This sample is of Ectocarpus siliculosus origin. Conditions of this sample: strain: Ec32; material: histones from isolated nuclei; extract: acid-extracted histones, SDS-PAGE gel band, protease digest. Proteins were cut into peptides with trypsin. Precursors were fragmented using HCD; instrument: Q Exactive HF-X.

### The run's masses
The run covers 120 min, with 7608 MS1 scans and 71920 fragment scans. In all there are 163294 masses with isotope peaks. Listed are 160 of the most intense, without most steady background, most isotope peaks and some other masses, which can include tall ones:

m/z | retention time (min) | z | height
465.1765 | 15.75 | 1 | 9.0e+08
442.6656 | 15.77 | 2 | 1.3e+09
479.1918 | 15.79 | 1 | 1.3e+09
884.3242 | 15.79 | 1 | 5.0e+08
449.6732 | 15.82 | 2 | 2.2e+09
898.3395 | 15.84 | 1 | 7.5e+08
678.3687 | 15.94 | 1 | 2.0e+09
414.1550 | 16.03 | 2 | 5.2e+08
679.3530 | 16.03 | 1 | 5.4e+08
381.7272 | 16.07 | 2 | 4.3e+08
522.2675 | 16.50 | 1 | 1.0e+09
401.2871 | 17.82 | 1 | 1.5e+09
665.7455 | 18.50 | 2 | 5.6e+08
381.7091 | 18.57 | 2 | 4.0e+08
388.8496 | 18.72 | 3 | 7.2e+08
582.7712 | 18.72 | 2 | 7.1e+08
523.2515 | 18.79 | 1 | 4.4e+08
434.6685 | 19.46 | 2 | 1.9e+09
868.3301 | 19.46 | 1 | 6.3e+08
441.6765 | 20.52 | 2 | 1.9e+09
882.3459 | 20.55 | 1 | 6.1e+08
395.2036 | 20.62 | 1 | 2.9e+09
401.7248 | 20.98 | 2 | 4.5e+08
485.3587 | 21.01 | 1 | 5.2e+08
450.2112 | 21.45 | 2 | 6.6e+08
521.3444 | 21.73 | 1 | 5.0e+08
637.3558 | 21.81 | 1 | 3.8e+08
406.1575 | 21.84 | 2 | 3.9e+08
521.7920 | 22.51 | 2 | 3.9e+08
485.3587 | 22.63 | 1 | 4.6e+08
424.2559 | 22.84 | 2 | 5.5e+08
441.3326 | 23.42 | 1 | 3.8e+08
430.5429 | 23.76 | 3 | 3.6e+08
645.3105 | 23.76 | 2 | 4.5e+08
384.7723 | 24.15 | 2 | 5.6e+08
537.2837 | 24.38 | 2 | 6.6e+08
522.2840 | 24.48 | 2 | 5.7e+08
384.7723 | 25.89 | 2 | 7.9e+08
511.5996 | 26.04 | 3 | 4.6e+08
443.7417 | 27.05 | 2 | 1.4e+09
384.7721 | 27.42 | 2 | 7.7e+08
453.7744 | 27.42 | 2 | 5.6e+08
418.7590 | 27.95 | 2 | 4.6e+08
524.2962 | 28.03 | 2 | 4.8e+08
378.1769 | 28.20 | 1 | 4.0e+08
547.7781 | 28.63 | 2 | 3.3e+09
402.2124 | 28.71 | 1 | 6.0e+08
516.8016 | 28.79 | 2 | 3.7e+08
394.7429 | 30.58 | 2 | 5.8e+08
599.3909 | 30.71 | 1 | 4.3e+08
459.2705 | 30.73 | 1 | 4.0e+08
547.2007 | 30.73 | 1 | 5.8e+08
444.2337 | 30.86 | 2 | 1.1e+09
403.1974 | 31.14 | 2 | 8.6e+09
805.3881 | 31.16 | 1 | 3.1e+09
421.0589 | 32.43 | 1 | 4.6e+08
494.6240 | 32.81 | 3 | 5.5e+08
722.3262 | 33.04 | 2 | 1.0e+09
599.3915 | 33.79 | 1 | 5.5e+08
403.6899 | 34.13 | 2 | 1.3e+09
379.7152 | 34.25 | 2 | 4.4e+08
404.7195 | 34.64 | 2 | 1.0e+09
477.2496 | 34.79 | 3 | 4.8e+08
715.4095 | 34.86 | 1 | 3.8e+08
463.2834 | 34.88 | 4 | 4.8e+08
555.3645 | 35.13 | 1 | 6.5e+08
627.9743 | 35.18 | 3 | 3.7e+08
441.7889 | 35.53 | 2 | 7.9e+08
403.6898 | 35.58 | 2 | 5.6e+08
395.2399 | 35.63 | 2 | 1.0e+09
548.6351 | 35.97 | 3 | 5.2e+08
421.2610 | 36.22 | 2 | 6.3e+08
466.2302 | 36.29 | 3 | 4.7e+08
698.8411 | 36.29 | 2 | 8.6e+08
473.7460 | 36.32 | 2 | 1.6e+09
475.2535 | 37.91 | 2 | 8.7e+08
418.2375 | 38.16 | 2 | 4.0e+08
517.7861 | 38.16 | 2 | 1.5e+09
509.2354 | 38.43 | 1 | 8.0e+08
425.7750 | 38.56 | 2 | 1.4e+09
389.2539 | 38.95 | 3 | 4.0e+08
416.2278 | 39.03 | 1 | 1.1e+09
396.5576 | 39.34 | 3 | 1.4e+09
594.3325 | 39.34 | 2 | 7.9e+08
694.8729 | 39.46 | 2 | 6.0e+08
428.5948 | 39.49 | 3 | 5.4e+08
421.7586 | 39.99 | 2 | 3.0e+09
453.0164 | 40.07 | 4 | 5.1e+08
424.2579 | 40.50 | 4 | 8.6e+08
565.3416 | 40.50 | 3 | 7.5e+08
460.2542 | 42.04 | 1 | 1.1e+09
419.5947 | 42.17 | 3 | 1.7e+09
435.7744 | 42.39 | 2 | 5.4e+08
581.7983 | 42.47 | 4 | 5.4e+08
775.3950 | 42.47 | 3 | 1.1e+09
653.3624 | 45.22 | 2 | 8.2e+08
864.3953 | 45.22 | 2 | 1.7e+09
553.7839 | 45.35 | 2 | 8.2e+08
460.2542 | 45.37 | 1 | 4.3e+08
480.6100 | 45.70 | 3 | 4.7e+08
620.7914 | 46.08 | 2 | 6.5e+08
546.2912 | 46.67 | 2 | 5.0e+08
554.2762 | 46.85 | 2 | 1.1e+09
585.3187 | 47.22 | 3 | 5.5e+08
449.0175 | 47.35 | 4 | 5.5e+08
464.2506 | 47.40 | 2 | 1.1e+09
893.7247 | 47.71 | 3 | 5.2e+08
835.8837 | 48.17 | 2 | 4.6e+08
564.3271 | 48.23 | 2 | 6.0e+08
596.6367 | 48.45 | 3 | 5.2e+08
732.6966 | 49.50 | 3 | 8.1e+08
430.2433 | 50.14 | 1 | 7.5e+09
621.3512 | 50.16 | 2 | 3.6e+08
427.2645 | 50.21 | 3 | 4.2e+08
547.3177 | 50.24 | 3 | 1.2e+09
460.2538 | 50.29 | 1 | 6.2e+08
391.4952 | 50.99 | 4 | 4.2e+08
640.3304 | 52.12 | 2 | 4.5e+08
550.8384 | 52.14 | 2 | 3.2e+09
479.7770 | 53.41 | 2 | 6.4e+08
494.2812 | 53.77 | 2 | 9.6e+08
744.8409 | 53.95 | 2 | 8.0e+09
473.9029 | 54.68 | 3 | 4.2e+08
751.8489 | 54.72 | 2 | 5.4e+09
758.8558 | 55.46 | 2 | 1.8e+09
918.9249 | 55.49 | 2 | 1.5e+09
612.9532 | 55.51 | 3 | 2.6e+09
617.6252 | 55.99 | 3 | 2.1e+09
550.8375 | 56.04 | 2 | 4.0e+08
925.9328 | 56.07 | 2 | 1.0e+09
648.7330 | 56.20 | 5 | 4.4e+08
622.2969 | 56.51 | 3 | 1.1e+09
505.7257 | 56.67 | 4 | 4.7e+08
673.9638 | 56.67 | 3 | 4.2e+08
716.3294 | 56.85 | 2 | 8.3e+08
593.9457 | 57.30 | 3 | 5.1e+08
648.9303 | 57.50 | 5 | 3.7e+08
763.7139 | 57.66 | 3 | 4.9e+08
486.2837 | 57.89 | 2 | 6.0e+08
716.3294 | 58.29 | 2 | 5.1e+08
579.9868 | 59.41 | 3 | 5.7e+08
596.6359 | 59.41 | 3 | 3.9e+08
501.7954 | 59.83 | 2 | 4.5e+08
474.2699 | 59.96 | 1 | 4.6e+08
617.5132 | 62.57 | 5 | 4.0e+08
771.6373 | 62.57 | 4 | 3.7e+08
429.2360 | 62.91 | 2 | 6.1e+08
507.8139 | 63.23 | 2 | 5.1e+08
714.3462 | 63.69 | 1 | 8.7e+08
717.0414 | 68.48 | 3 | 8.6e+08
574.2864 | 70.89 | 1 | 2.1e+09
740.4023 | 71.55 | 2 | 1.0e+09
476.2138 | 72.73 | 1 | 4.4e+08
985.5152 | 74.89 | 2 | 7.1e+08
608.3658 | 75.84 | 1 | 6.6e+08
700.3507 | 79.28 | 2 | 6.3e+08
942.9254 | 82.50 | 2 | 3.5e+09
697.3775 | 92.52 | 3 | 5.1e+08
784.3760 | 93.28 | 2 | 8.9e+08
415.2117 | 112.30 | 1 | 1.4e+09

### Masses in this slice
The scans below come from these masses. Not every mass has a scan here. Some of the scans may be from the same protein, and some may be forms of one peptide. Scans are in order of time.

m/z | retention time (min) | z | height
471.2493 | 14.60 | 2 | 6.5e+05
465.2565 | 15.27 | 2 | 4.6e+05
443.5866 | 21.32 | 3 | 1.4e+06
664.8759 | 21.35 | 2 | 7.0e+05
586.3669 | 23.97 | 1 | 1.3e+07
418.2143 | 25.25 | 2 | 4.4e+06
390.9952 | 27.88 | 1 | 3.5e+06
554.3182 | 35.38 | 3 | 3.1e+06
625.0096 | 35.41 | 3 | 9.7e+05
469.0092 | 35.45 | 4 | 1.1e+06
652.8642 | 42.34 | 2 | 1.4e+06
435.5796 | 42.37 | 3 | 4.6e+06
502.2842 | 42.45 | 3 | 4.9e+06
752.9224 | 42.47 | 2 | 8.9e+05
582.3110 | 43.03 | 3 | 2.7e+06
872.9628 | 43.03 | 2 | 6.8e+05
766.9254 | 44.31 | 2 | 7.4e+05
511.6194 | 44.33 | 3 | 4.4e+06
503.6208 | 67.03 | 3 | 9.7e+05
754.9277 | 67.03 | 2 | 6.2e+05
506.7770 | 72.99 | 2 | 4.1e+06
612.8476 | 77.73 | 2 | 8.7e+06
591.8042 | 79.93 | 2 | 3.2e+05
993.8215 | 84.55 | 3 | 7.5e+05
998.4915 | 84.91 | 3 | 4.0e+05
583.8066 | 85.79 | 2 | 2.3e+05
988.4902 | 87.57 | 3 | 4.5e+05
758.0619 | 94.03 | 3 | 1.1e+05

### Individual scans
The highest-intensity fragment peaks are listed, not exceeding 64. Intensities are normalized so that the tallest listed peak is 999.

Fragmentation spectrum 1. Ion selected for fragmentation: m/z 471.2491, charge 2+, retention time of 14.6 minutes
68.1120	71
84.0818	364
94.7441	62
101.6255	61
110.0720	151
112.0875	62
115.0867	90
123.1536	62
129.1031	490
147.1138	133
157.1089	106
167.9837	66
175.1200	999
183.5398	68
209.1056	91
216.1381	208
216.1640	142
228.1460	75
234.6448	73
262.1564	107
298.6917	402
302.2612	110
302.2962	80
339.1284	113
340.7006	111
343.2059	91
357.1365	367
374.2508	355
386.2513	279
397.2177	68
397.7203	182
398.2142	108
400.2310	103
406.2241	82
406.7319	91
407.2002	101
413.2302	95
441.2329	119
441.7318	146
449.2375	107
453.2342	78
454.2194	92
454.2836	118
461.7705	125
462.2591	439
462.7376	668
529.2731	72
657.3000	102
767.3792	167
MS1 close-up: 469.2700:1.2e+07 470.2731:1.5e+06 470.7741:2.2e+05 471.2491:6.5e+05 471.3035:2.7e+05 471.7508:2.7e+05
Peaks accounted for: 175.1200 = y1, 413.2302 = y3, 657.3000 = y5, 407.2002 = y6^2, 400.2310 = b3, 529.2731 = b4, 767.3792 = b6, 157.1089 = y1-H2O, 462.7376 = prec-NH3^2, 84.0818 = K-NH3 immonium, 110.0720 = H immonium, 112.0875 = R-NH3 immonium
Match: KRDETHR
Assignment confidence: tentative, 60%
Lower-ranked matches: other, tentative, 40%

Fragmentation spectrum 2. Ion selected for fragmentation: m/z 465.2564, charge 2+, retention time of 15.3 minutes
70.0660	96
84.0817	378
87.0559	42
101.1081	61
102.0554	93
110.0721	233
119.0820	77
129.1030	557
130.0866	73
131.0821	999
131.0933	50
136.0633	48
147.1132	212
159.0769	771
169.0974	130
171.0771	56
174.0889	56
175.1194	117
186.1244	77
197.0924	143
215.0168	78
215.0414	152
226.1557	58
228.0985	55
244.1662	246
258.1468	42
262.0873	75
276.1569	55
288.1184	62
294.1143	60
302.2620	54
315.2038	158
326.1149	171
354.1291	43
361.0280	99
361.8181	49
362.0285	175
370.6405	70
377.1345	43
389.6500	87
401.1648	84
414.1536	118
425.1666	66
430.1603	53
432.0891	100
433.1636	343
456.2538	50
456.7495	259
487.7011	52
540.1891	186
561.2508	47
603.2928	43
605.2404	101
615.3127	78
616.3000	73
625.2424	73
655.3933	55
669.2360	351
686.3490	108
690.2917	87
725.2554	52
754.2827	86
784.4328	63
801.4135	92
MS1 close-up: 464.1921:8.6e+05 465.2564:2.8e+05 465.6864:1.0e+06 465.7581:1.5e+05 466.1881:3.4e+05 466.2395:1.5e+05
Peaks accounted for: 147.1132 = y1, 244.1662 = y2, 315.2038 = y3, 616.3000 = y6, 801.4135 = y8, 186.1244 = b2, 615.3127 = b6, 686.3490 = b7, 129.1030 = y1-H2O, 130.0866 = y1-NH3, 226.1557 = y2-H2O, 169.0974 = b2-NH3, 101.1081 = a1, 456.2538 = prec-H2O^2, 456.7495 = prec-NH3^2, 70.0660 = P immonium, 84.0817 = K-NH3 immonium, 102.0554 = E immonium
Match: KGKGEDAPK
Assignment confidence: confident, 99%
Lower-ranked matches: n/a

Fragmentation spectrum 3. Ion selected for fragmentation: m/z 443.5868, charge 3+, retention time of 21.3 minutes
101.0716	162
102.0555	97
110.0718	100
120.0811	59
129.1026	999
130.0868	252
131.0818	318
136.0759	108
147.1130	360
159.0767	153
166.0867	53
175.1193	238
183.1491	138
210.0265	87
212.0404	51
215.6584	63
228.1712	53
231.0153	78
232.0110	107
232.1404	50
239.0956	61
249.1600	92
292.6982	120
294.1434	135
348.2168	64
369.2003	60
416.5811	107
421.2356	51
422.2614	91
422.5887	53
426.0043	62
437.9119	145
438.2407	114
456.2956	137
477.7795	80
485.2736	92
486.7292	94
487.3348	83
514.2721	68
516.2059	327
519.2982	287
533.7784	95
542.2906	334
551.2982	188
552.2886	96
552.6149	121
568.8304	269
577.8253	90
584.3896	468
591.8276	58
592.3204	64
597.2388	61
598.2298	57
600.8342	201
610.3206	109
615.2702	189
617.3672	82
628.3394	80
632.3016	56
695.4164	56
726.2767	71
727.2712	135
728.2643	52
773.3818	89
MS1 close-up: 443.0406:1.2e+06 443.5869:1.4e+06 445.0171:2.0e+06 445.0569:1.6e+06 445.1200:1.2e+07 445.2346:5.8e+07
Peaks accounted for: 147.1130 = y1, 628.3394 = y6, 421.2356 = y8^2, 477.7795 = y9^2, 551.2982 = y10^2, 600.8342 = y11^2, 228.1712 = b2, 485.2736 = b9^2, 542.2906 = b10^2, 591.8276 = b11^2, 129.1026 = y1-H2O, 130.0868 = y1-NH3, 514.2721 = y5-NH3, 519.2982 = y10-CH4SO^2, 568.8304 = y11-CH4SO^2, 592.3204 = y11-NH3^2, 533.7784 = b10-NH3^2, 437.9119 = prec-NH3^3
Match: KVM(ox)LGRPGNNVK
Assignment confidence: confident, 99%
Lower-ranked matches: n/a

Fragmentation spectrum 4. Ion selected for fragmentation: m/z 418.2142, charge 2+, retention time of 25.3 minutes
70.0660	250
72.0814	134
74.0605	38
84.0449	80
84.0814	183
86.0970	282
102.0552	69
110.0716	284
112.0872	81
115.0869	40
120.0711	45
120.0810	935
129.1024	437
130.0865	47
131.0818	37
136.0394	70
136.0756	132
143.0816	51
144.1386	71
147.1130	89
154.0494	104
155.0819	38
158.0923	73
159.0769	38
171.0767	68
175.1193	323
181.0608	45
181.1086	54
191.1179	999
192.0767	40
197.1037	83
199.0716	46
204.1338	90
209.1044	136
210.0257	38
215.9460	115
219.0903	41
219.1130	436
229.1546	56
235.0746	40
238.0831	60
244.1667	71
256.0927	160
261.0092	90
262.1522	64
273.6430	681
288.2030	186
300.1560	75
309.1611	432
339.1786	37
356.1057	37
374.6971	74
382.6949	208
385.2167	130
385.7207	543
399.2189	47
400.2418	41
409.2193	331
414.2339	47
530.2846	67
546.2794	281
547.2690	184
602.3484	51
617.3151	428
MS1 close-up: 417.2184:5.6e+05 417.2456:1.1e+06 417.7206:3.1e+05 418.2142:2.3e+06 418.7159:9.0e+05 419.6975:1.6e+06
Peaks accounted for: 262.1522 = y2, 409.2193 = y3, 546.2794 = y4, 273.6430 = y4^2, 617.3151 = y5, 309.1611 = y5^2, 382.6949 = y6^2, 219.1130 = b2, 300.1560 = y5-H2O^2, 191.1179 = a2, 181.1086 = internal AH-CO, 209.1044 = internal AH, 110.0716 = H immonium, 112.0872 = R-NH3 immonium, 120.0810 = F immonium
Match: AFAHFRS
Assignment confidence: fairly confident, 95%
Lower-ranked matches: n/a

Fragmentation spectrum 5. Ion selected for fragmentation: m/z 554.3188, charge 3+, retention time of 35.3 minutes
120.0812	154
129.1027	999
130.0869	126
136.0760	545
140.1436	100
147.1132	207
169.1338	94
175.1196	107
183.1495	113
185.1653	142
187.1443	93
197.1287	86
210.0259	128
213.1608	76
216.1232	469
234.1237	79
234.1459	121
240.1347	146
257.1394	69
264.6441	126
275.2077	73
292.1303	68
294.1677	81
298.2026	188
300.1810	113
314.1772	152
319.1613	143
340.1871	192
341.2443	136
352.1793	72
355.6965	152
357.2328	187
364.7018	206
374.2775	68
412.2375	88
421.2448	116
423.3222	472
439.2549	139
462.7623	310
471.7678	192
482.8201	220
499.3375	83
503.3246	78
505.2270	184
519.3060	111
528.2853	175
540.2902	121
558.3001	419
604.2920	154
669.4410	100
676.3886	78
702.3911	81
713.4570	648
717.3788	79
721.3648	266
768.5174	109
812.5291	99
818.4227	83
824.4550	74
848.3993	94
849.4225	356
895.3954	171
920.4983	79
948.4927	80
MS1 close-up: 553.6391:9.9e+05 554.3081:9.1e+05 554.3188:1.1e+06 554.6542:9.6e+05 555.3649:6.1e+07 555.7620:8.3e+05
Peaks accounted for: 147.1132 = y1, 275.2077 = y2, 374.2775 = y3, 503.3246 = y4, 713.4570 = y6, 357.2328 = y6^2, 812.5291 = y7, 558.3001 = b6, 721.3648 = b7, 849.4225 = b8, 948.4927 = b9, 129.1027 = y1-H2O, 130.0869 = y1-NH3, 540.2902 = b6-H2O, 352.1793 = b7-H2O^2, 920.4983 = a9, 340.1871 = internal PIE, 439.2549 = internal VPIE, 136.0760 = Y immonium
Match: RVGGSTYQVPIEVKK
Assignment confidence: confident, 99%
Lower-ranked matches: n/a

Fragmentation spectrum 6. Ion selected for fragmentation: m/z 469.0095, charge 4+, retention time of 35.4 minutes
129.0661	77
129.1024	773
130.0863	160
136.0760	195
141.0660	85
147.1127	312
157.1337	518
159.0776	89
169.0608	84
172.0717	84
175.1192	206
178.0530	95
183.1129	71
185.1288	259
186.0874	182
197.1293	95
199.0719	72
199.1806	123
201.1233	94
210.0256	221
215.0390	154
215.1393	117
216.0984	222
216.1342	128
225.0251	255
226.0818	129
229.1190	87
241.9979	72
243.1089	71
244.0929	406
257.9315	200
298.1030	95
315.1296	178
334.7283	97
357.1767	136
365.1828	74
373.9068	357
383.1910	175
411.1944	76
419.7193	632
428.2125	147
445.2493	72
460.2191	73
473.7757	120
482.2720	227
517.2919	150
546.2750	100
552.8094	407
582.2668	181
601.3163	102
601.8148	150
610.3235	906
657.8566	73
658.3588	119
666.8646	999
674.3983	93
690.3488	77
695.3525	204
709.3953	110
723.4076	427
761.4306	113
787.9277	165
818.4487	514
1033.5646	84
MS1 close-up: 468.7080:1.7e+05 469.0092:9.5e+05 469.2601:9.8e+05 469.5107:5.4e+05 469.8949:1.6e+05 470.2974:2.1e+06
Peaks accounted for: 147.1127 = y1, 674.3983 = y6, 761.4306 = y7, 818.4487 = y8, 473.7757 = y9^2, 517.2919 = y10^2, 552.8094 = y11^2, 610.3235 = y12^2, 666.8646 = y13^2, 723.4076 = y14^2, 787.9277 = y15^2, 185.1288 = b2, 428.2125 = b4, 129.1024 = y1-H2O, 130.0863 = y1-NH3, 601.3163 = y12-H2O^2, 601.8148 = y12-NH3^2, 657.8566 = y13-H2O^2, 658.3588 = y13-NH3^2, 157.1337 = a2, 141.0660 = internal AS-H2O, 159.0776 = internal AS, 172.0717 = internal GN, 183.1129 = internal SI-H2O, 186.0874 = internal AN, 201.1233 = internal SI, 216.0984 = internal NE-CO, 216.1342 = internal SK, 226.0818 = internal NE-H2O, 229.1190 = internal ID, 244.0929 = internal NE, 315.1296 = internal ANE, 357.1767 = internal NEI
Match: LANEIIDASKGSGNSIRK
Assignment confidence: confident, 99%
Lower-ranked matches: n/a

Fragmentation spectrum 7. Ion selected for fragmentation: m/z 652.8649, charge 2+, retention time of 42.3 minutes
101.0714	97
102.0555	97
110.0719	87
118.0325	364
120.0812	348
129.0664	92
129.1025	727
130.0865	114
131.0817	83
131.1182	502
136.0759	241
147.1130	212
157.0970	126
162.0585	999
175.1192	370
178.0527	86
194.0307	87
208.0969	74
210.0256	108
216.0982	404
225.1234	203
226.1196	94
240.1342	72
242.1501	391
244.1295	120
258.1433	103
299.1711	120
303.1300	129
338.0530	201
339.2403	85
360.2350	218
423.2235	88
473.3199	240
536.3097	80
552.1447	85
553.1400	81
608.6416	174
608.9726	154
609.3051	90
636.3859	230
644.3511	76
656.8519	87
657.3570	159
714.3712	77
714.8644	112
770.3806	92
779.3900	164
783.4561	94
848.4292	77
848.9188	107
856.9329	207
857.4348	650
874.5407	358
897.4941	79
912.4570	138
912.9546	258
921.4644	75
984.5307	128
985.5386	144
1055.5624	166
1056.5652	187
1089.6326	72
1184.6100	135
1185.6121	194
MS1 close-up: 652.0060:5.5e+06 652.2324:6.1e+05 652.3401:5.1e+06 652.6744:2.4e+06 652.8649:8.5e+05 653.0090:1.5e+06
Peaks accounted for: 147.1130 = y1, 423.2235 = y3, 536.3097 = y4, 874.5407 = y7, 1089.6326 = y9, 216.0982 = b2, 303.1300 = b3, 129.1025 = y1-H2O, 130.0865 = y1-NH3, 258.1433 = y2-H2O, 644.3511 = prec-NH3^2, 101.0714 = Q immonium, 102.0555 = E immonium, 120.0812 = F immonium
Match: TNSQPLKIFEK
Assignment confidence: confident, 99%
Lower-ranked matches: n/a
Likely also present: IQGVEDKEASNFYLGKR, 3+, precursor 652.01. Ions: 175.1192 = y1, 242.1501 = b2, 299.1711 = b3, 360.2350 = y3, 473.3199 = y4, 636.3859 = y5, 783.4561 = y6, 897.4941 = y7, 984.5307 = y8, 1055.5624 = y9, 1184.6100 = y10

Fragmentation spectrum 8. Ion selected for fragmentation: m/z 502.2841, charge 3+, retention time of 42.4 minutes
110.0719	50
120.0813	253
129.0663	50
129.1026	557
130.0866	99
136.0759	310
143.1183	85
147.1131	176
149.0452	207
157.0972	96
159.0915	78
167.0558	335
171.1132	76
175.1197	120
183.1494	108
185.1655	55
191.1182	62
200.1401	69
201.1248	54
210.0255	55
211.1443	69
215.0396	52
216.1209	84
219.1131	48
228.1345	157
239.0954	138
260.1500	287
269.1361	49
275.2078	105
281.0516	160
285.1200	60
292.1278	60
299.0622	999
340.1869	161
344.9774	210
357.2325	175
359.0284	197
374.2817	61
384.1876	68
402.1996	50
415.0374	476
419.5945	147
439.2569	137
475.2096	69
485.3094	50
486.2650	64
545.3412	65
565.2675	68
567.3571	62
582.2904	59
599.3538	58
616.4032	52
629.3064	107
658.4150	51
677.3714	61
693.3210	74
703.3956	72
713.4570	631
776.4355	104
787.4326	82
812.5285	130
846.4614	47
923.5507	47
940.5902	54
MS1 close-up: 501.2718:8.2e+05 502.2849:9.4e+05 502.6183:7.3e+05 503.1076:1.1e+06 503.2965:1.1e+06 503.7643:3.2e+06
Relative to scan 5, this peptide measures about 156.10 Da lighter. Recurring here: that scan's y1, y2, y3, y6, y6^2 and y7. Shifted by that mass: scan 5's b6 to 402.1996 (b5 here), b7 to 565.2675 (b6 here), b8 to 693.3210 (b7 here).
Peaks accounted for: 147.1131 = y1, 275.2078 = y2, 374.2817 = y3, 616.4032 = y5, 713.4570 = y6, 357.2325 = y6^2, 812.5285 = y7, 940.5902 = y8, 703.3956 = y13^2, 157.0972 = b2, 402.1996 = b5, 565.2675 = b6, 693.3210 = b7, 130.0866 = y1-NH3, 485.3094 = y4-H2O, 923.5507 = y8-NH3, 384.1876 = b5-H2O, 129.1026 = a2, 340.1869 = internal PIE, 439.2569 = internal VPIE, 136.0759 = Y immonium
Match: VGGSTYQVPIEVKK
Assignment confidence: confident, 99%
Lower-ranked matches: n/a

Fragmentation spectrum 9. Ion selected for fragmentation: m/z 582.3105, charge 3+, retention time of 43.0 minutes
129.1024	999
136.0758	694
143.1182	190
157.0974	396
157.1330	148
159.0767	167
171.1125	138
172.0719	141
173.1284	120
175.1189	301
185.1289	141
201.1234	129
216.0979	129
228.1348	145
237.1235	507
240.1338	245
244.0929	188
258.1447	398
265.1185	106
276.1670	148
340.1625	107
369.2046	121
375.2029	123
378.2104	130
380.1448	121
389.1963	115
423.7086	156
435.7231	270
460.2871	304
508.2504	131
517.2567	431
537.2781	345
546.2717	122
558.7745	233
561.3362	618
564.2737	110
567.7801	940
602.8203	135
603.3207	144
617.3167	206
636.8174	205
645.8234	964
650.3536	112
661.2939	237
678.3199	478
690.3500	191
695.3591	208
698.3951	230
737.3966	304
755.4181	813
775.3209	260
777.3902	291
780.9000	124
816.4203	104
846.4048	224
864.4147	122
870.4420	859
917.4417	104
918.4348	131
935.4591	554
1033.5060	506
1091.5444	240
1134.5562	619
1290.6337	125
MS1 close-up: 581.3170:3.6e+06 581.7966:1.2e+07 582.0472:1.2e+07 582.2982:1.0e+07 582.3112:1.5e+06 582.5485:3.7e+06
Against scan 6, the neutral mass is about 128.10 Da lighter. Shared peaks include that scan's b2. Moved by the same mass, divided by the ion's charge: that scan's y8 to 690.3500 (y7 here), y12^2 to 546.2717 (y11^2 here), y13^2 to 602.8203 (y12^2 here).
Peaks accounted for: 175.1189 = y1, 690.3500 = y7, 1091.5444 = y11, 546.2717 = y11^2, 602.8203 = y12^2, 780.9000 = y15^2, 816.4203 = y16^2, 185.1289 = b2, 537.2781 = y11-H2O^2, 650.3536 = y13-H2O^2, 777.3902 = b16-NH3^2, 157.1330 = a2, 603.3207 = y12^2 13C
Match: LANEIIDASKGSGNSIR
Assignment confidence: fairly confident, 90%
Lower-ranked matches: n/a
Likely also present: KYSQGNVSAVGVTYDGHTALTR, 4+, precursor 581.80. Ions: 276.1670 = y2, 460.2871 = y4, 561.3362 = y5, 564.2737 = b5, 678.3199 = b6, 698.3951 = y6, 755.4181 = y7, 864.4147 = b8, 870.4420 = y8, 935.4591 = b9, 1033.5060 = y9, 1134.5562 = y10

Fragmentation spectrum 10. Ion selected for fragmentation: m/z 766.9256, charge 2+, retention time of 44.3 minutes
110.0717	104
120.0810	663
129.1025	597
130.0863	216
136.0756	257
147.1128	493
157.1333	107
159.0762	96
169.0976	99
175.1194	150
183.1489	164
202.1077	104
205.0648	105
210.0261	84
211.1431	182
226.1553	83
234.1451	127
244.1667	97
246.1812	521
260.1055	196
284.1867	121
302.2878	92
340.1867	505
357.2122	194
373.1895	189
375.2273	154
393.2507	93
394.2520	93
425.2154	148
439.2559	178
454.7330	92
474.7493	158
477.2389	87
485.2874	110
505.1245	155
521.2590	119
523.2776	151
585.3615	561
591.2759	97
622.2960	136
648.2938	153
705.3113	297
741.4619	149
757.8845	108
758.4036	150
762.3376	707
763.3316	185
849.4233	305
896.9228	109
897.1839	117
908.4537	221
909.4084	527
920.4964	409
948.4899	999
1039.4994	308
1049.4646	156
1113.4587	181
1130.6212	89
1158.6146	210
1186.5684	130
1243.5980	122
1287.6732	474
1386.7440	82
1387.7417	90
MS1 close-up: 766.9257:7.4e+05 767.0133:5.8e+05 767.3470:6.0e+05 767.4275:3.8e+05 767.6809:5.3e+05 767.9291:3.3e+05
Compared with scan 5, the neutral mass is about 128.10 Da lighter. Recurring here: scan 5's b8, b9 and y1. Moved by the same mass: that scan's y3 to 246.1812 (y2 here), y4 to 375.2273 (y3 here), y6 to 585.3615 (y5 here).
Peaks accounted for: 147.1128 = y1, 246.1812 = y2, 375.2273 = y3, 585.3615 = y5, 849.4233 = b8, 425.2154 = b8^2, 948.4899 = b9, 474.7493 = b9^2, 523.2776 = b10^2, 1158.6146 = b11, 1287.6732 = b12, 1386.7440 = b13, 129.1025 = y1-H2O, 130.0863 = y1-NH3, 357.2122 = y3-H2O, 920.4964 = a9, 758.4036 = prec-NH3^2, 340.1867 = internal PIE, 439.2559 = internal VPIE, 136.0756 = Y immonium, 1387.7417 = b13 13C
Match: RVGGSTYQVPIEVK
Assignment confidence: fairly confident, 90%
Lower-ranked matches: n/a
Likely also present: KPAPAASGGGGGMFGM(ox)FGGGGGGGESK, 3+, precursor 767.01. Ions: 226.1553 = b2, 234.1451 = y2, 591.2759 = y7, 648.2938 = y8, 762.3376 = y10, 909.4084 = y11, 1039.4994 = b13, 1113.4587 = y13, 1186.5684 = b14, 1243.5980 = b15

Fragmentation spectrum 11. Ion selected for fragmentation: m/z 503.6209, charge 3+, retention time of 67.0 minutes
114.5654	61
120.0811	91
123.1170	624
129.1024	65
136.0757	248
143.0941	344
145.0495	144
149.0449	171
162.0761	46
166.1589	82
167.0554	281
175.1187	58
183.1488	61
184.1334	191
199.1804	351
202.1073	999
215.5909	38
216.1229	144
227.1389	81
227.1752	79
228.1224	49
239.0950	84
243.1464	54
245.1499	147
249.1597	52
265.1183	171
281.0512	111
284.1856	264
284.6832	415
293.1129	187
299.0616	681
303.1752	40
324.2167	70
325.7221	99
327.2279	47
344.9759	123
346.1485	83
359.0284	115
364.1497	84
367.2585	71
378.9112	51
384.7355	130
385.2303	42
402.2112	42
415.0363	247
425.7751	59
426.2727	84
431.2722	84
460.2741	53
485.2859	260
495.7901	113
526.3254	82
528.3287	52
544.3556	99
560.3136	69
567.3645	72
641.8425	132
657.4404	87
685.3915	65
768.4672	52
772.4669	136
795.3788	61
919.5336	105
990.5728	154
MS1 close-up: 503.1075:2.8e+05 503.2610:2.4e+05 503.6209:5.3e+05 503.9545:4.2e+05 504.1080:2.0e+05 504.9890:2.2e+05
Peaks accounted for: 175.1187 = y1, 303.1752 = y2, 431.2722 = y3, 544.3556 = y4, 657.4404 = y5, 772.4669 = y6, 919.5336 = y7, 460.2741 = y7^2, 990.5728 = y8, 495.7901 = y8^2, 560.3136 = y9^2, 641.8425 = y10^2, 227.1752 = b2, 199.1804 = a2, 364.1497 = internal YEA, 120.0811 = F immonium, 136.0757 = Y immonium
Match: IIYEAFDIIKQR
Assignment confidence: confident, 99%
Lower-ranked matches: n/a

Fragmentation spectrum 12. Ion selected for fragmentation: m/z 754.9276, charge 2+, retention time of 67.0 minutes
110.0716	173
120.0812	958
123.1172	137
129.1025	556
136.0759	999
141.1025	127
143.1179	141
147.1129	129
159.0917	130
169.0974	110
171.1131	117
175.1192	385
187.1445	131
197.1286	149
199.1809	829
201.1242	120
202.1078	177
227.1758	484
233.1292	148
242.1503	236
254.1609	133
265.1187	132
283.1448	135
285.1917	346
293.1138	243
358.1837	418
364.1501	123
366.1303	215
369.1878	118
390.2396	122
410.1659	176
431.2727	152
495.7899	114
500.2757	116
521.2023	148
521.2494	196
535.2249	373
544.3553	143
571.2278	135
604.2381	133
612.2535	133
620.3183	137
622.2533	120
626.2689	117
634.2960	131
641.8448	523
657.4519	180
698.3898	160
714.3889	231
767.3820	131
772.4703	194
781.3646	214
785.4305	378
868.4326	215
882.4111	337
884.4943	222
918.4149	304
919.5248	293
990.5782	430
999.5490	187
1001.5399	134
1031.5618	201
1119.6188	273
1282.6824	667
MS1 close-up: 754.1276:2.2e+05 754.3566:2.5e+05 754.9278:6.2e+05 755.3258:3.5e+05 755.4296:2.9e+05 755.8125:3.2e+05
The same neutral mass as scan 11, at another charge and at about the same time. Shared peaks include scan 11's b2, y1, y3, y4, y6, y8, y8^2 and y10^2.
Peaks accounted for: 175.1192 = y1, 431.2727 = y3, 544.3553 = y4, 772.4703 = y6, 990.5782 = y8, 495.7899 = y8^2, 1119.6188 = y9, 1282.6824 = y10, 641.8448 = y10^2, 698.3898 = y11^2, 227.1758 = b2, 390.2396 = b3, 199.1809 = a2, 265.1187 = internal YE-CO, 293.1138 = internal YE, 364.1501 = internal YEA, 120.0812 = F immonium, 136.0759 = Y immonium
Match: IIYEAFDIIKQR
Assignment confidence: confident, 99%
Lower-ranked matches: n/a
Likely also present: SDYLFVAGGPVGTAR, 2+, precursor 755.39. Ions: 366.1303 = b3, 714.3889 = y8, 785.4305 = y9, 884.4943 = y10, 1031.5618 = y11

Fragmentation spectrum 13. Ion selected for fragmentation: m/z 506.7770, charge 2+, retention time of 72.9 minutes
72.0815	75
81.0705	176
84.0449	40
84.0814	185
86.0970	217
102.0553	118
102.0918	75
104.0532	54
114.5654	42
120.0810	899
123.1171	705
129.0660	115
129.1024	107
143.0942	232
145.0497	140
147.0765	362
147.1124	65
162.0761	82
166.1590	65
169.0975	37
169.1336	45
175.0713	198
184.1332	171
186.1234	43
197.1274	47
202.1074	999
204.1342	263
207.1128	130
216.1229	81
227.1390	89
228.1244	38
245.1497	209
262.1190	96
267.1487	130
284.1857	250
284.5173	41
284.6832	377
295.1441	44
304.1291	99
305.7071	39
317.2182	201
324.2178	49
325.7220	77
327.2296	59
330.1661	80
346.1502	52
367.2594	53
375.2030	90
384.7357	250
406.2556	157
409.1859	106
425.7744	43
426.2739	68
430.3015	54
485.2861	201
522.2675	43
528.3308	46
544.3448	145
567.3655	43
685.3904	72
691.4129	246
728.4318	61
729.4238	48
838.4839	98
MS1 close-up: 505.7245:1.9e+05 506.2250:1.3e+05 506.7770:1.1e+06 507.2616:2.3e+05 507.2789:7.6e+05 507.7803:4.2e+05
Peaks accounted for: 147.1124 = y1, 204.1342 = y2, 317.2182 = y3, 430.3015 = y4, 544.3448 = y5, 691.4129 = y6, 838.4839 = y7, 175.0713 = b2, 129.1024 = y1-H2O, 186.1234 = y2-H2O, 304.1291 = b3-H2O, 147.0765 = a2, 375.2030 = internal FNI, 409.1859 = internal FFN, 522.2675 = internal FFNI, 84.0814 = K-NH3 immonium, 86.0970 = L/I immonium, 120.0810 = F immonium
Match: SSFFNILGK
Assignment confidence: confident, 99%
Lower-ranked matches: n/a

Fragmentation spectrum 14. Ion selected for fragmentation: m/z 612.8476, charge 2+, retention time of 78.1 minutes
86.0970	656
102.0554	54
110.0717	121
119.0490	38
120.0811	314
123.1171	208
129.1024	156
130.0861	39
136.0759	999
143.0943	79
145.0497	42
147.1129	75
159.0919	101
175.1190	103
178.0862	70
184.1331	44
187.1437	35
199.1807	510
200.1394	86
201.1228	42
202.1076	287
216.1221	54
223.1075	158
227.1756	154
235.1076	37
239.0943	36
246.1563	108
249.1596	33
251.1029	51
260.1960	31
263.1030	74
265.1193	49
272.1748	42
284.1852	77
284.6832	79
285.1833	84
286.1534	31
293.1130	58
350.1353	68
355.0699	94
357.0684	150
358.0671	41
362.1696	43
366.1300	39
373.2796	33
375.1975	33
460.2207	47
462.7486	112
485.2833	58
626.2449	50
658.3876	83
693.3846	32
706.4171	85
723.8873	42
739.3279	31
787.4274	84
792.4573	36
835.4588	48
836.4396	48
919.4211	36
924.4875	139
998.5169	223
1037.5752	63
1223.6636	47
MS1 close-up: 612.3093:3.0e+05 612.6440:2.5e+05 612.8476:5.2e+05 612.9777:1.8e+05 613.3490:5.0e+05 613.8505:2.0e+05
Compared with scan 12, the neutral mass is about 284.16 Da lighter. The peaks in common include scan 12's b2. Moved by the same mass: that scan's y3 to 147.1129 (y1 here), y4 to 260.1960 (y2 here), y8 to 706.4171 (y6 here), y9 to 835.4588 (y7 here), y10 to 998.5169 (y8 here).
Peaks accounted for: 147.1129 = y1, 260.1960 = y2, 373.2796 = y3, 706.4171 = y6, 835.4588 = y7, 998.5169 = y8, 227.1756 = b2, 129.1024 = y1-H2O, 130.0861 = y1-NH3, 199.1807 = a2, 235.1076 = internal FD-CO, 263.1030 = internal FD, 265.1193 = internal YE-CO, 293.1130 = internal YE, 86.0970 = L/I immonium, 102.0554 = E immonium, 120.0811 = F immonium, 136.0759 = Y immonium
Match: IIYEAFDIIK
Assignment confidence: confident, 99%
Lower-ranked matches: n/a
Likely also present: YSDFVWLHEALVEAR, 3+, precursor 612.31. Ions: 175.1190 = y1, 246.1563 = y2, 251.1029 = b2, 366.1300 = b3, 375.1975 = y3, 658.3876 = y6, 787.4274 = y7, 924.4875 = y8, 1037.5752 = y9

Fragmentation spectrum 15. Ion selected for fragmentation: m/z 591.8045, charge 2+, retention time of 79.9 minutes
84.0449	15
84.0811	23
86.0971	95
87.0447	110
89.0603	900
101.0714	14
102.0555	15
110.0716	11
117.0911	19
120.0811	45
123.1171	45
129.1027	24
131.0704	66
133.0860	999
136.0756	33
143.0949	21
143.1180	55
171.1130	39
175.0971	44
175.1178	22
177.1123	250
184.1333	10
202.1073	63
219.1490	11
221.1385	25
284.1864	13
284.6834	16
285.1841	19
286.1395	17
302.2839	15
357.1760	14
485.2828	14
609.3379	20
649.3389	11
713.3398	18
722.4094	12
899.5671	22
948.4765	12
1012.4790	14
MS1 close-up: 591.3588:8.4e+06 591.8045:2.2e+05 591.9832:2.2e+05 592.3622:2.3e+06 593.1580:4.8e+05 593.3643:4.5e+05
Peaks accounted for: 175.1178 = y1, 713.3398 = y5, 1012.4790 = y8, 171.1130 = b2, 286.1395 = b3, 357.1760 = b4, 143.1180 = a2, 86.0971 = L/I immonium, 120.0811 = F immonium
Match: AVDAIFM(ox)MLR
Assignment confidence: tentative, 55%
Lower-ranked matches: AVDAIFMM(ox)LR, doubtful, 35%

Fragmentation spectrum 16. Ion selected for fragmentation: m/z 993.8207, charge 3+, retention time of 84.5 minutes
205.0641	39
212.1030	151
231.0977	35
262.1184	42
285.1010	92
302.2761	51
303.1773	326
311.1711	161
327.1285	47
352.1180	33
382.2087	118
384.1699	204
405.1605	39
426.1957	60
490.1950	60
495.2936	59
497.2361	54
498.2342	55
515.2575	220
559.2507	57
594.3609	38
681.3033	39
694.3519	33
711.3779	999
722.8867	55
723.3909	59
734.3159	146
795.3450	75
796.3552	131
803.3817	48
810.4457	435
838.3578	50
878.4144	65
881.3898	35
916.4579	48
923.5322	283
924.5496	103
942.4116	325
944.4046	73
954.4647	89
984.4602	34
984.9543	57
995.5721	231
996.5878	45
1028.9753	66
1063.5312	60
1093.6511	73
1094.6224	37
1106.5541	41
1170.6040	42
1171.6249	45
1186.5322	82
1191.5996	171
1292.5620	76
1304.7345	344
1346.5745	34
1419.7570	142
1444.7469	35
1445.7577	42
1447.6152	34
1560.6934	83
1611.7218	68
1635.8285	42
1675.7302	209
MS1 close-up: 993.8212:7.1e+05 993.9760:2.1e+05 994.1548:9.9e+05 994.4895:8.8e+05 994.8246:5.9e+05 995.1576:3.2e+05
Peaks accounted for: 303.1773 = y2, 515.2575 = y4, 711.3779 = y6, 810.4457 = y7, 923.5322 = y8, 1304.7345 = y12, 1419.7570 = y13, 285.1010 = b2, 384.1699 = b3, 681.3033 = b6, 795.3450 = b7, 942.4116 = b8, 1186.5322 = b10, 1346.5745 = b11, 1447.6152 = b12, 1560.6934 = b13, 1675.7302 = b14, 838.3578 = b14^2, 1028.9753 = b18^2, 498.2342 = y4-NH3, 694.3519 = y6-NH3, 878.4144 = b8-CH4SO, 1611.7218 = b14-CH4SO, 212.1030 = internal PN, 262.1184 = internal NF, 311.1711 = internal PNV, 327.1285 = internal DPN, 382.2087 = internal PNVA, 405.1605 = internal PFC(cam), 426.1957 = internal DPNV, 490.1950 = internal C(cam)TID, 495.2936 = internal PNVAI, 559.2507 = internal PAENF, 594.3609 = internal PNVAIV, 734.3159 = internal PFC(cam)TID
Match: M(ox)HVPAENFPFC(cam)TIDPNVAIVPVPDQR
Assignment confidence: confident, 99%
Lower-ranked matches: n/a

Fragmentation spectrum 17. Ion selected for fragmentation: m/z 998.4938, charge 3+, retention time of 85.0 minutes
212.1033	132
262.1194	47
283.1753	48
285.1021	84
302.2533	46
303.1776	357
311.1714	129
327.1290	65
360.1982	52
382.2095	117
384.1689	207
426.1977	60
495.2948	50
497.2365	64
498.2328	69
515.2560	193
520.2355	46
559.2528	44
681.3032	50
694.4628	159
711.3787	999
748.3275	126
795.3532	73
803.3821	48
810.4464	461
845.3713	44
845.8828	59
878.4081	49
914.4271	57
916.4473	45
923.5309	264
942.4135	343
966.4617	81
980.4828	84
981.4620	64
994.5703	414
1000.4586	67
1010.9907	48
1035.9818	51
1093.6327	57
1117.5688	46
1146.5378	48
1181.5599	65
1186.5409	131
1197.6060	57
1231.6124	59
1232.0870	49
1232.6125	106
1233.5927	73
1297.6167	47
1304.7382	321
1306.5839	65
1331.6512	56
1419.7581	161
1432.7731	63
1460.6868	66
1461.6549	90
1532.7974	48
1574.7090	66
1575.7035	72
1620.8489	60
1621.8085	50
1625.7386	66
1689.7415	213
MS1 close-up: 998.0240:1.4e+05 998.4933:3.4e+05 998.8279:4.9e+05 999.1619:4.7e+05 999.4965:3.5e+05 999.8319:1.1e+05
Compared with scan 16, the neutral mass is about 14.02 Da heavier. Recurring here: that scan's b10, y2, y4, y6, y7, y8, y12 and y13. Shifted by that mass, divided by the ion's charge: scan 16's b13 to 1574.7090, b14 to 1689.7415, b14^2 to 845.3713, b18^2 to 1035.9818.
Peaks accounted for: 303.1776 = y2, 515.2560 = y4, 711.3787 = y6, 810.4464 = y7, 923.5309 = y8, 994.5703 = y9, 1093.6327 = y10, 1304.7382 = y12, 1419.7581 = y13, 285.1021 = b2, 384.1689 = b3, 681.3032 = b6, 795.3532 = b7, 942.4135 = b8, 520.2355 = b9^2, 1186.5409 = b10, 1574.7090 = b13, 1689.7415 = b14, 845.3713 = b14^2, 1000.4586 = b17^2, 1035.9818 = b18^2, 498.2328 = y4-NH3, 1625.7386 = b14-CH4SO, 1181.5599 = b21-H2O^2, 1231.6124 = b22-NH3^2, 212.1033 = internal PN, 262.1194 = internal NF, 311.1714 = internal PNV, 327.1290 = internal DPN, 382.2095 = internal PNVA, 426.1977 = internal DPNV, 495.2948 = internal PNVAI, 559.2528 = internal PAENF, 1575.7035 = b13 13C
Match: M(ox)HVPAENFPFC(pam)TIDPNVAIVPVPDQR
Assignment confidence: leaning, 70%
Lower-ranked matches: other, doubtful, 30%

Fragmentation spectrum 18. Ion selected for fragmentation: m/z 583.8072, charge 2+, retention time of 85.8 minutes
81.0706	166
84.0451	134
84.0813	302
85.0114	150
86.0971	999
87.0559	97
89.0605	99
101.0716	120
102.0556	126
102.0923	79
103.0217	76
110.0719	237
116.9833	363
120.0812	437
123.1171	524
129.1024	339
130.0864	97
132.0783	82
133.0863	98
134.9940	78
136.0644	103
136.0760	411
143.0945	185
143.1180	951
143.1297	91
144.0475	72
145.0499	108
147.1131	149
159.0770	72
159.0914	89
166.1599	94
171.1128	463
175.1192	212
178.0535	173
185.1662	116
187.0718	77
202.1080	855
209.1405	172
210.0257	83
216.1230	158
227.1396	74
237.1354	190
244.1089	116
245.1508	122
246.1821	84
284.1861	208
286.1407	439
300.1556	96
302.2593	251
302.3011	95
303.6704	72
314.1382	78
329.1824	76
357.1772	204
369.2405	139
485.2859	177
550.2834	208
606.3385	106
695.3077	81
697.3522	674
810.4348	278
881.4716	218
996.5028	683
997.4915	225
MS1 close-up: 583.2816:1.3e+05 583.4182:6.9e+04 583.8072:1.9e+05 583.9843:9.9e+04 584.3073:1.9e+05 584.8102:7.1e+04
Peaks accounted for: 175.1192 = y1, 550.2834 = y4, 697.3522 = y5, 810.4348 = y6, 881.4716 = y7, 996.5028 = y8, 171.1128 = b2, 286.1407 = b3, 357.1772 = b4, 143.1180 = a2, 329.1824 = a4, 159.0770 = internal DA-CO, 187.0718 = internal DA, 300.1556 = internal DAI, 86.0971 = L/I immonium, 120.0812 = F immonium
Match: AVDAIFMMLR
Assignment confidence: confident, 99%
Lower-ranked matches: n/a

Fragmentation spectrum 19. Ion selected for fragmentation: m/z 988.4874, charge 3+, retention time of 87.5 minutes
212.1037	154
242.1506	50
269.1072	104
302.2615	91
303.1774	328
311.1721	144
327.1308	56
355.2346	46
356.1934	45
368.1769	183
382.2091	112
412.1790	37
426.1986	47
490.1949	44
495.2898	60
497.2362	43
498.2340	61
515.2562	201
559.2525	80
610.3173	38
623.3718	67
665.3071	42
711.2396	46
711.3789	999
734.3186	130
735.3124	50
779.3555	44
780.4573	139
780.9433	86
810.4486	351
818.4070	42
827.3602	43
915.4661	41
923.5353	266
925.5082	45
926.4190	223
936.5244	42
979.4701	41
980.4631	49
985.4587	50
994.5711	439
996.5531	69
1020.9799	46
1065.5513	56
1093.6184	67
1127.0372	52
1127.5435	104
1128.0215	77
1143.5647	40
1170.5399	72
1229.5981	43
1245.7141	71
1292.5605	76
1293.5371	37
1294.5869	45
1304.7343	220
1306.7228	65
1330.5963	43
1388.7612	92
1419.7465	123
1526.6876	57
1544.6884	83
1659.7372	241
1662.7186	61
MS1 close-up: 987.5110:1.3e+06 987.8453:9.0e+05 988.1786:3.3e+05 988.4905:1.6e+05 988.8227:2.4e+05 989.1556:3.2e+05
Against scan 16, the neutral mass is about 16.00 Da lighter. Shared peaks include that scan's y2, y4, y6, y7, y8, y12 and y13. Moved by the same mass: that scan's b2 to 269.1072, b3 to 368.1769, b6 to 665.3071, b7 to 779.3555, b8 to 926.4190.
Peaks accounted for: 303.1774 = y2, 515.2562 = y4, 711.3789 = y6, 356.1934 = y6^2, 810.4486 = y7, 923.5353 = y8, 994.5711 = y9, 1093.6184 = y10, 1304.7343 = y12, 1419.7465 = y13, 269.1072 = b2, 368.1769 = b3, 665.3071 = b6, 779.3555 = b7, 926.4190 = b8, 1170.5399 = b10, 1330.5963 = b11, 1544.6884 = b13, 1659.7372 = b14, 985.4587 = b17^2, 1020.9799 = b18^2, 1127.0372 = b20^2, 498.2340 = y4-NH3, 1526.6876 = b13-H2O, 212.1037 = internal PN, 311.1721 = internal PNV, 327.1308 = internal DPN, 382.2091 = internal PNVA, 426.1986 = internal DPNV, 490.1949 = internal C(cam)TID, 495.2898 = internal PNVAI, 559.2525 = internal PAENF, 734.3186 = internal PFC(cam)TID, 1127.5435 = b20^2 13C
Match: MHVPAENFPFC(cam)TIDPNVAIVPVPDQR
Assignment confidence: confident, 99%
Lower-ranked matches: n/a

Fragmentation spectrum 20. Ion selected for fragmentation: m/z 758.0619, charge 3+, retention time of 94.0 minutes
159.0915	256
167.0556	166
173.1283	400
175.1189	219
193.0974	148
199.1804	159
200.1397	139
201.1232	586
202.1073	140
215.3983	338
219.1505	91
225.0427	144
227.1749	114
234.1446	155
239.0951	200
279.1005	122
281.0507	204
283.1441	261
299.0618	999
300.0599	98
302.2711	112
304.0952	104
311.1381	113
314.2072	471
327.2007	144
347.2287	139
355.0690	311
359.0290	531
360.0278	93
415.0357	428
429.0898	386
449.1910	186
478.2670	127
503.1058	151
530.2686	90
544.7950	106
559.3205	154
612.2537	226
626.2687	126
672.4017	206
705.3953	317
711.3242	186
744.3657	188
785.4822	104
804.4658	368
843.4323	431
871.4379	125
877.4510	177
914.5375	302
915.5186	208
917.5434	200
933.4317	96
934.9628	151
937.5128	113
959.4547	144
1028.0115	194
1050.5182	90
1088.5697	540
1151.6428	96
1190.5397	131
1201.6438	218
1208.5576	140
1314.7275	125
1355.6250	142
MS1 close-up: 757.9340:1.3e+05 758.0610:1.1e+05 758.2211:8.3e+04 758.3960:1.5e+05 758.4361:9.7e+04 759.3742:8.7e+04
Peaks accounted for: 234.1446 = y2, 347.2287 = y3, 478.2670 = y4, 705.3953 = y6, 804.4658 = y7, 917.5434 = y8, 1151.6428 = y10, 744.3657 = b7, 843.4323 = b8, 1208.5576 = b11, 1355.6250 = b12, 1190.5397 = b11-H2O
Match: KFPNADAVYDSFLVNLMISK
Assignment confidence: confident, 99%
Lower-ranked matches: n/a

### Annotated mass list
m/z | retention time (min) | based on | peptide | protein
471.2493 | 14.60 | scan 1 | KRDETHR (uncertain) | rps7, if the peptide is right
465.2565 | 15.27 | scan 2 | KGKGEDAPK | OLA1
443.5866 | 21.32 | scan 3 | KVM(ox)LGRPGNNVK | OLA1
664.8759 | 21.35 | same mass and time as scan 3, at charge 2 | KVM(ox)LGRPGNNVK | OLA1
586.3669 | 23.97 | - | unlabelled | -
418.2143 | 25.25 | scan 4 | AFAHFRS | rps7
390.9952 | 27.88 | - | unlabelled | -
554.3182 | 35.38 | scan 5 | RVGGSTYQVPIEVKK | rps7
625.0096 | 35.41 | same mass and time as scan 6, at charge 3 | LANEIIDASKGSGNSIRK | rps7
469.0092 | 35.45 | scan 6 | LANEIIDASKGSGNSIRK | rps7
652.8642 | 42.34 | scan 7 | TNSQPLKIFEK | rps7
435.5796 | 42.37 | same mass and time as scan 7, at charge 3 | TNSQPLKIFEK | rps7
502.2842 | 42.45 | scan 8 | VGGSTYQVPIEVKK | rps7
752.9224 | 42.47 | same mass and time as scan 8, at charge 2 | VGGSTYQVPIEVKK | rps7
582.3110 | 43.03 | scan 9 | LANEIIDASKGSGNSIR | rps7
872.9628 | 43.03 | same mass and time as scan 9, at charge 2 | LANEIIDASKGSGNSIR | rps7
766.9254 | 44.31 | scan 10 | RVGGSTYQVPIEVK | rps7
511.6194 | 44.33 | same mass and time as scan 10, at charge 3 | RVGGSTYQVPIEVK | rps7
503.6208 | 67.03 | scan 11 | IIYEAFDIIKQR | rps7
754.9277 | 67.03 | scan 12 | IIYEAFDIIKQR | rps7
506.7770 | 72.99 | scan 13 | SSFFNILGK | OLA1
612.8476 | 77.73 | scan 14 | IIYEAFDIIK | rps7
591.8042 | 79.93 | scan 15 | AVDAIFM(ox)MLR (site uncertain) | OLA1
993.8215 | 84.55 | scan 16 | M(ox)HVPAENFPFC(cam)TIDPNVAIVPVPDQR | OLA1
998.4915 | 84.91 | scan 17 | M(ox)HVPAENFPFC(pam)TIDPNVAIVPVPDQR (uncertain) | OLA1, if the peptide is right
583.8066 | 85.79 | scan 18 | AVDAIFMMLR | OLA1
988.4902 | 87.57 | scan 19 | MHVPAENFPFC(cam)TIDPNVAIVPVPDQR | OLA1
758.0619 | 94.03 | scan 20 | KFPNADAVYDSFLVNLMISK | rps7

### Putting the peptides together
- Scans 2, 3, 13, 15, 16, 18 and 19: 5 peptides of Obg-like ATPase 1 (OLA1, D8LSE9). These scans cover residues 5-25, 37-71 and 117-126 of its 391 residues. Scan 17 may belong here too.
- Scans 4, 5, 6, 7, 8, 9, 10, 11, 12, 14 and 20: 10 peptides of Ribosomal protein S7 (rps7, D1J726). These scans cover residues 10-29, 42-64, 79-93, 120-137 and 150-156 of its 156 residues. Scan 1 may belong here too.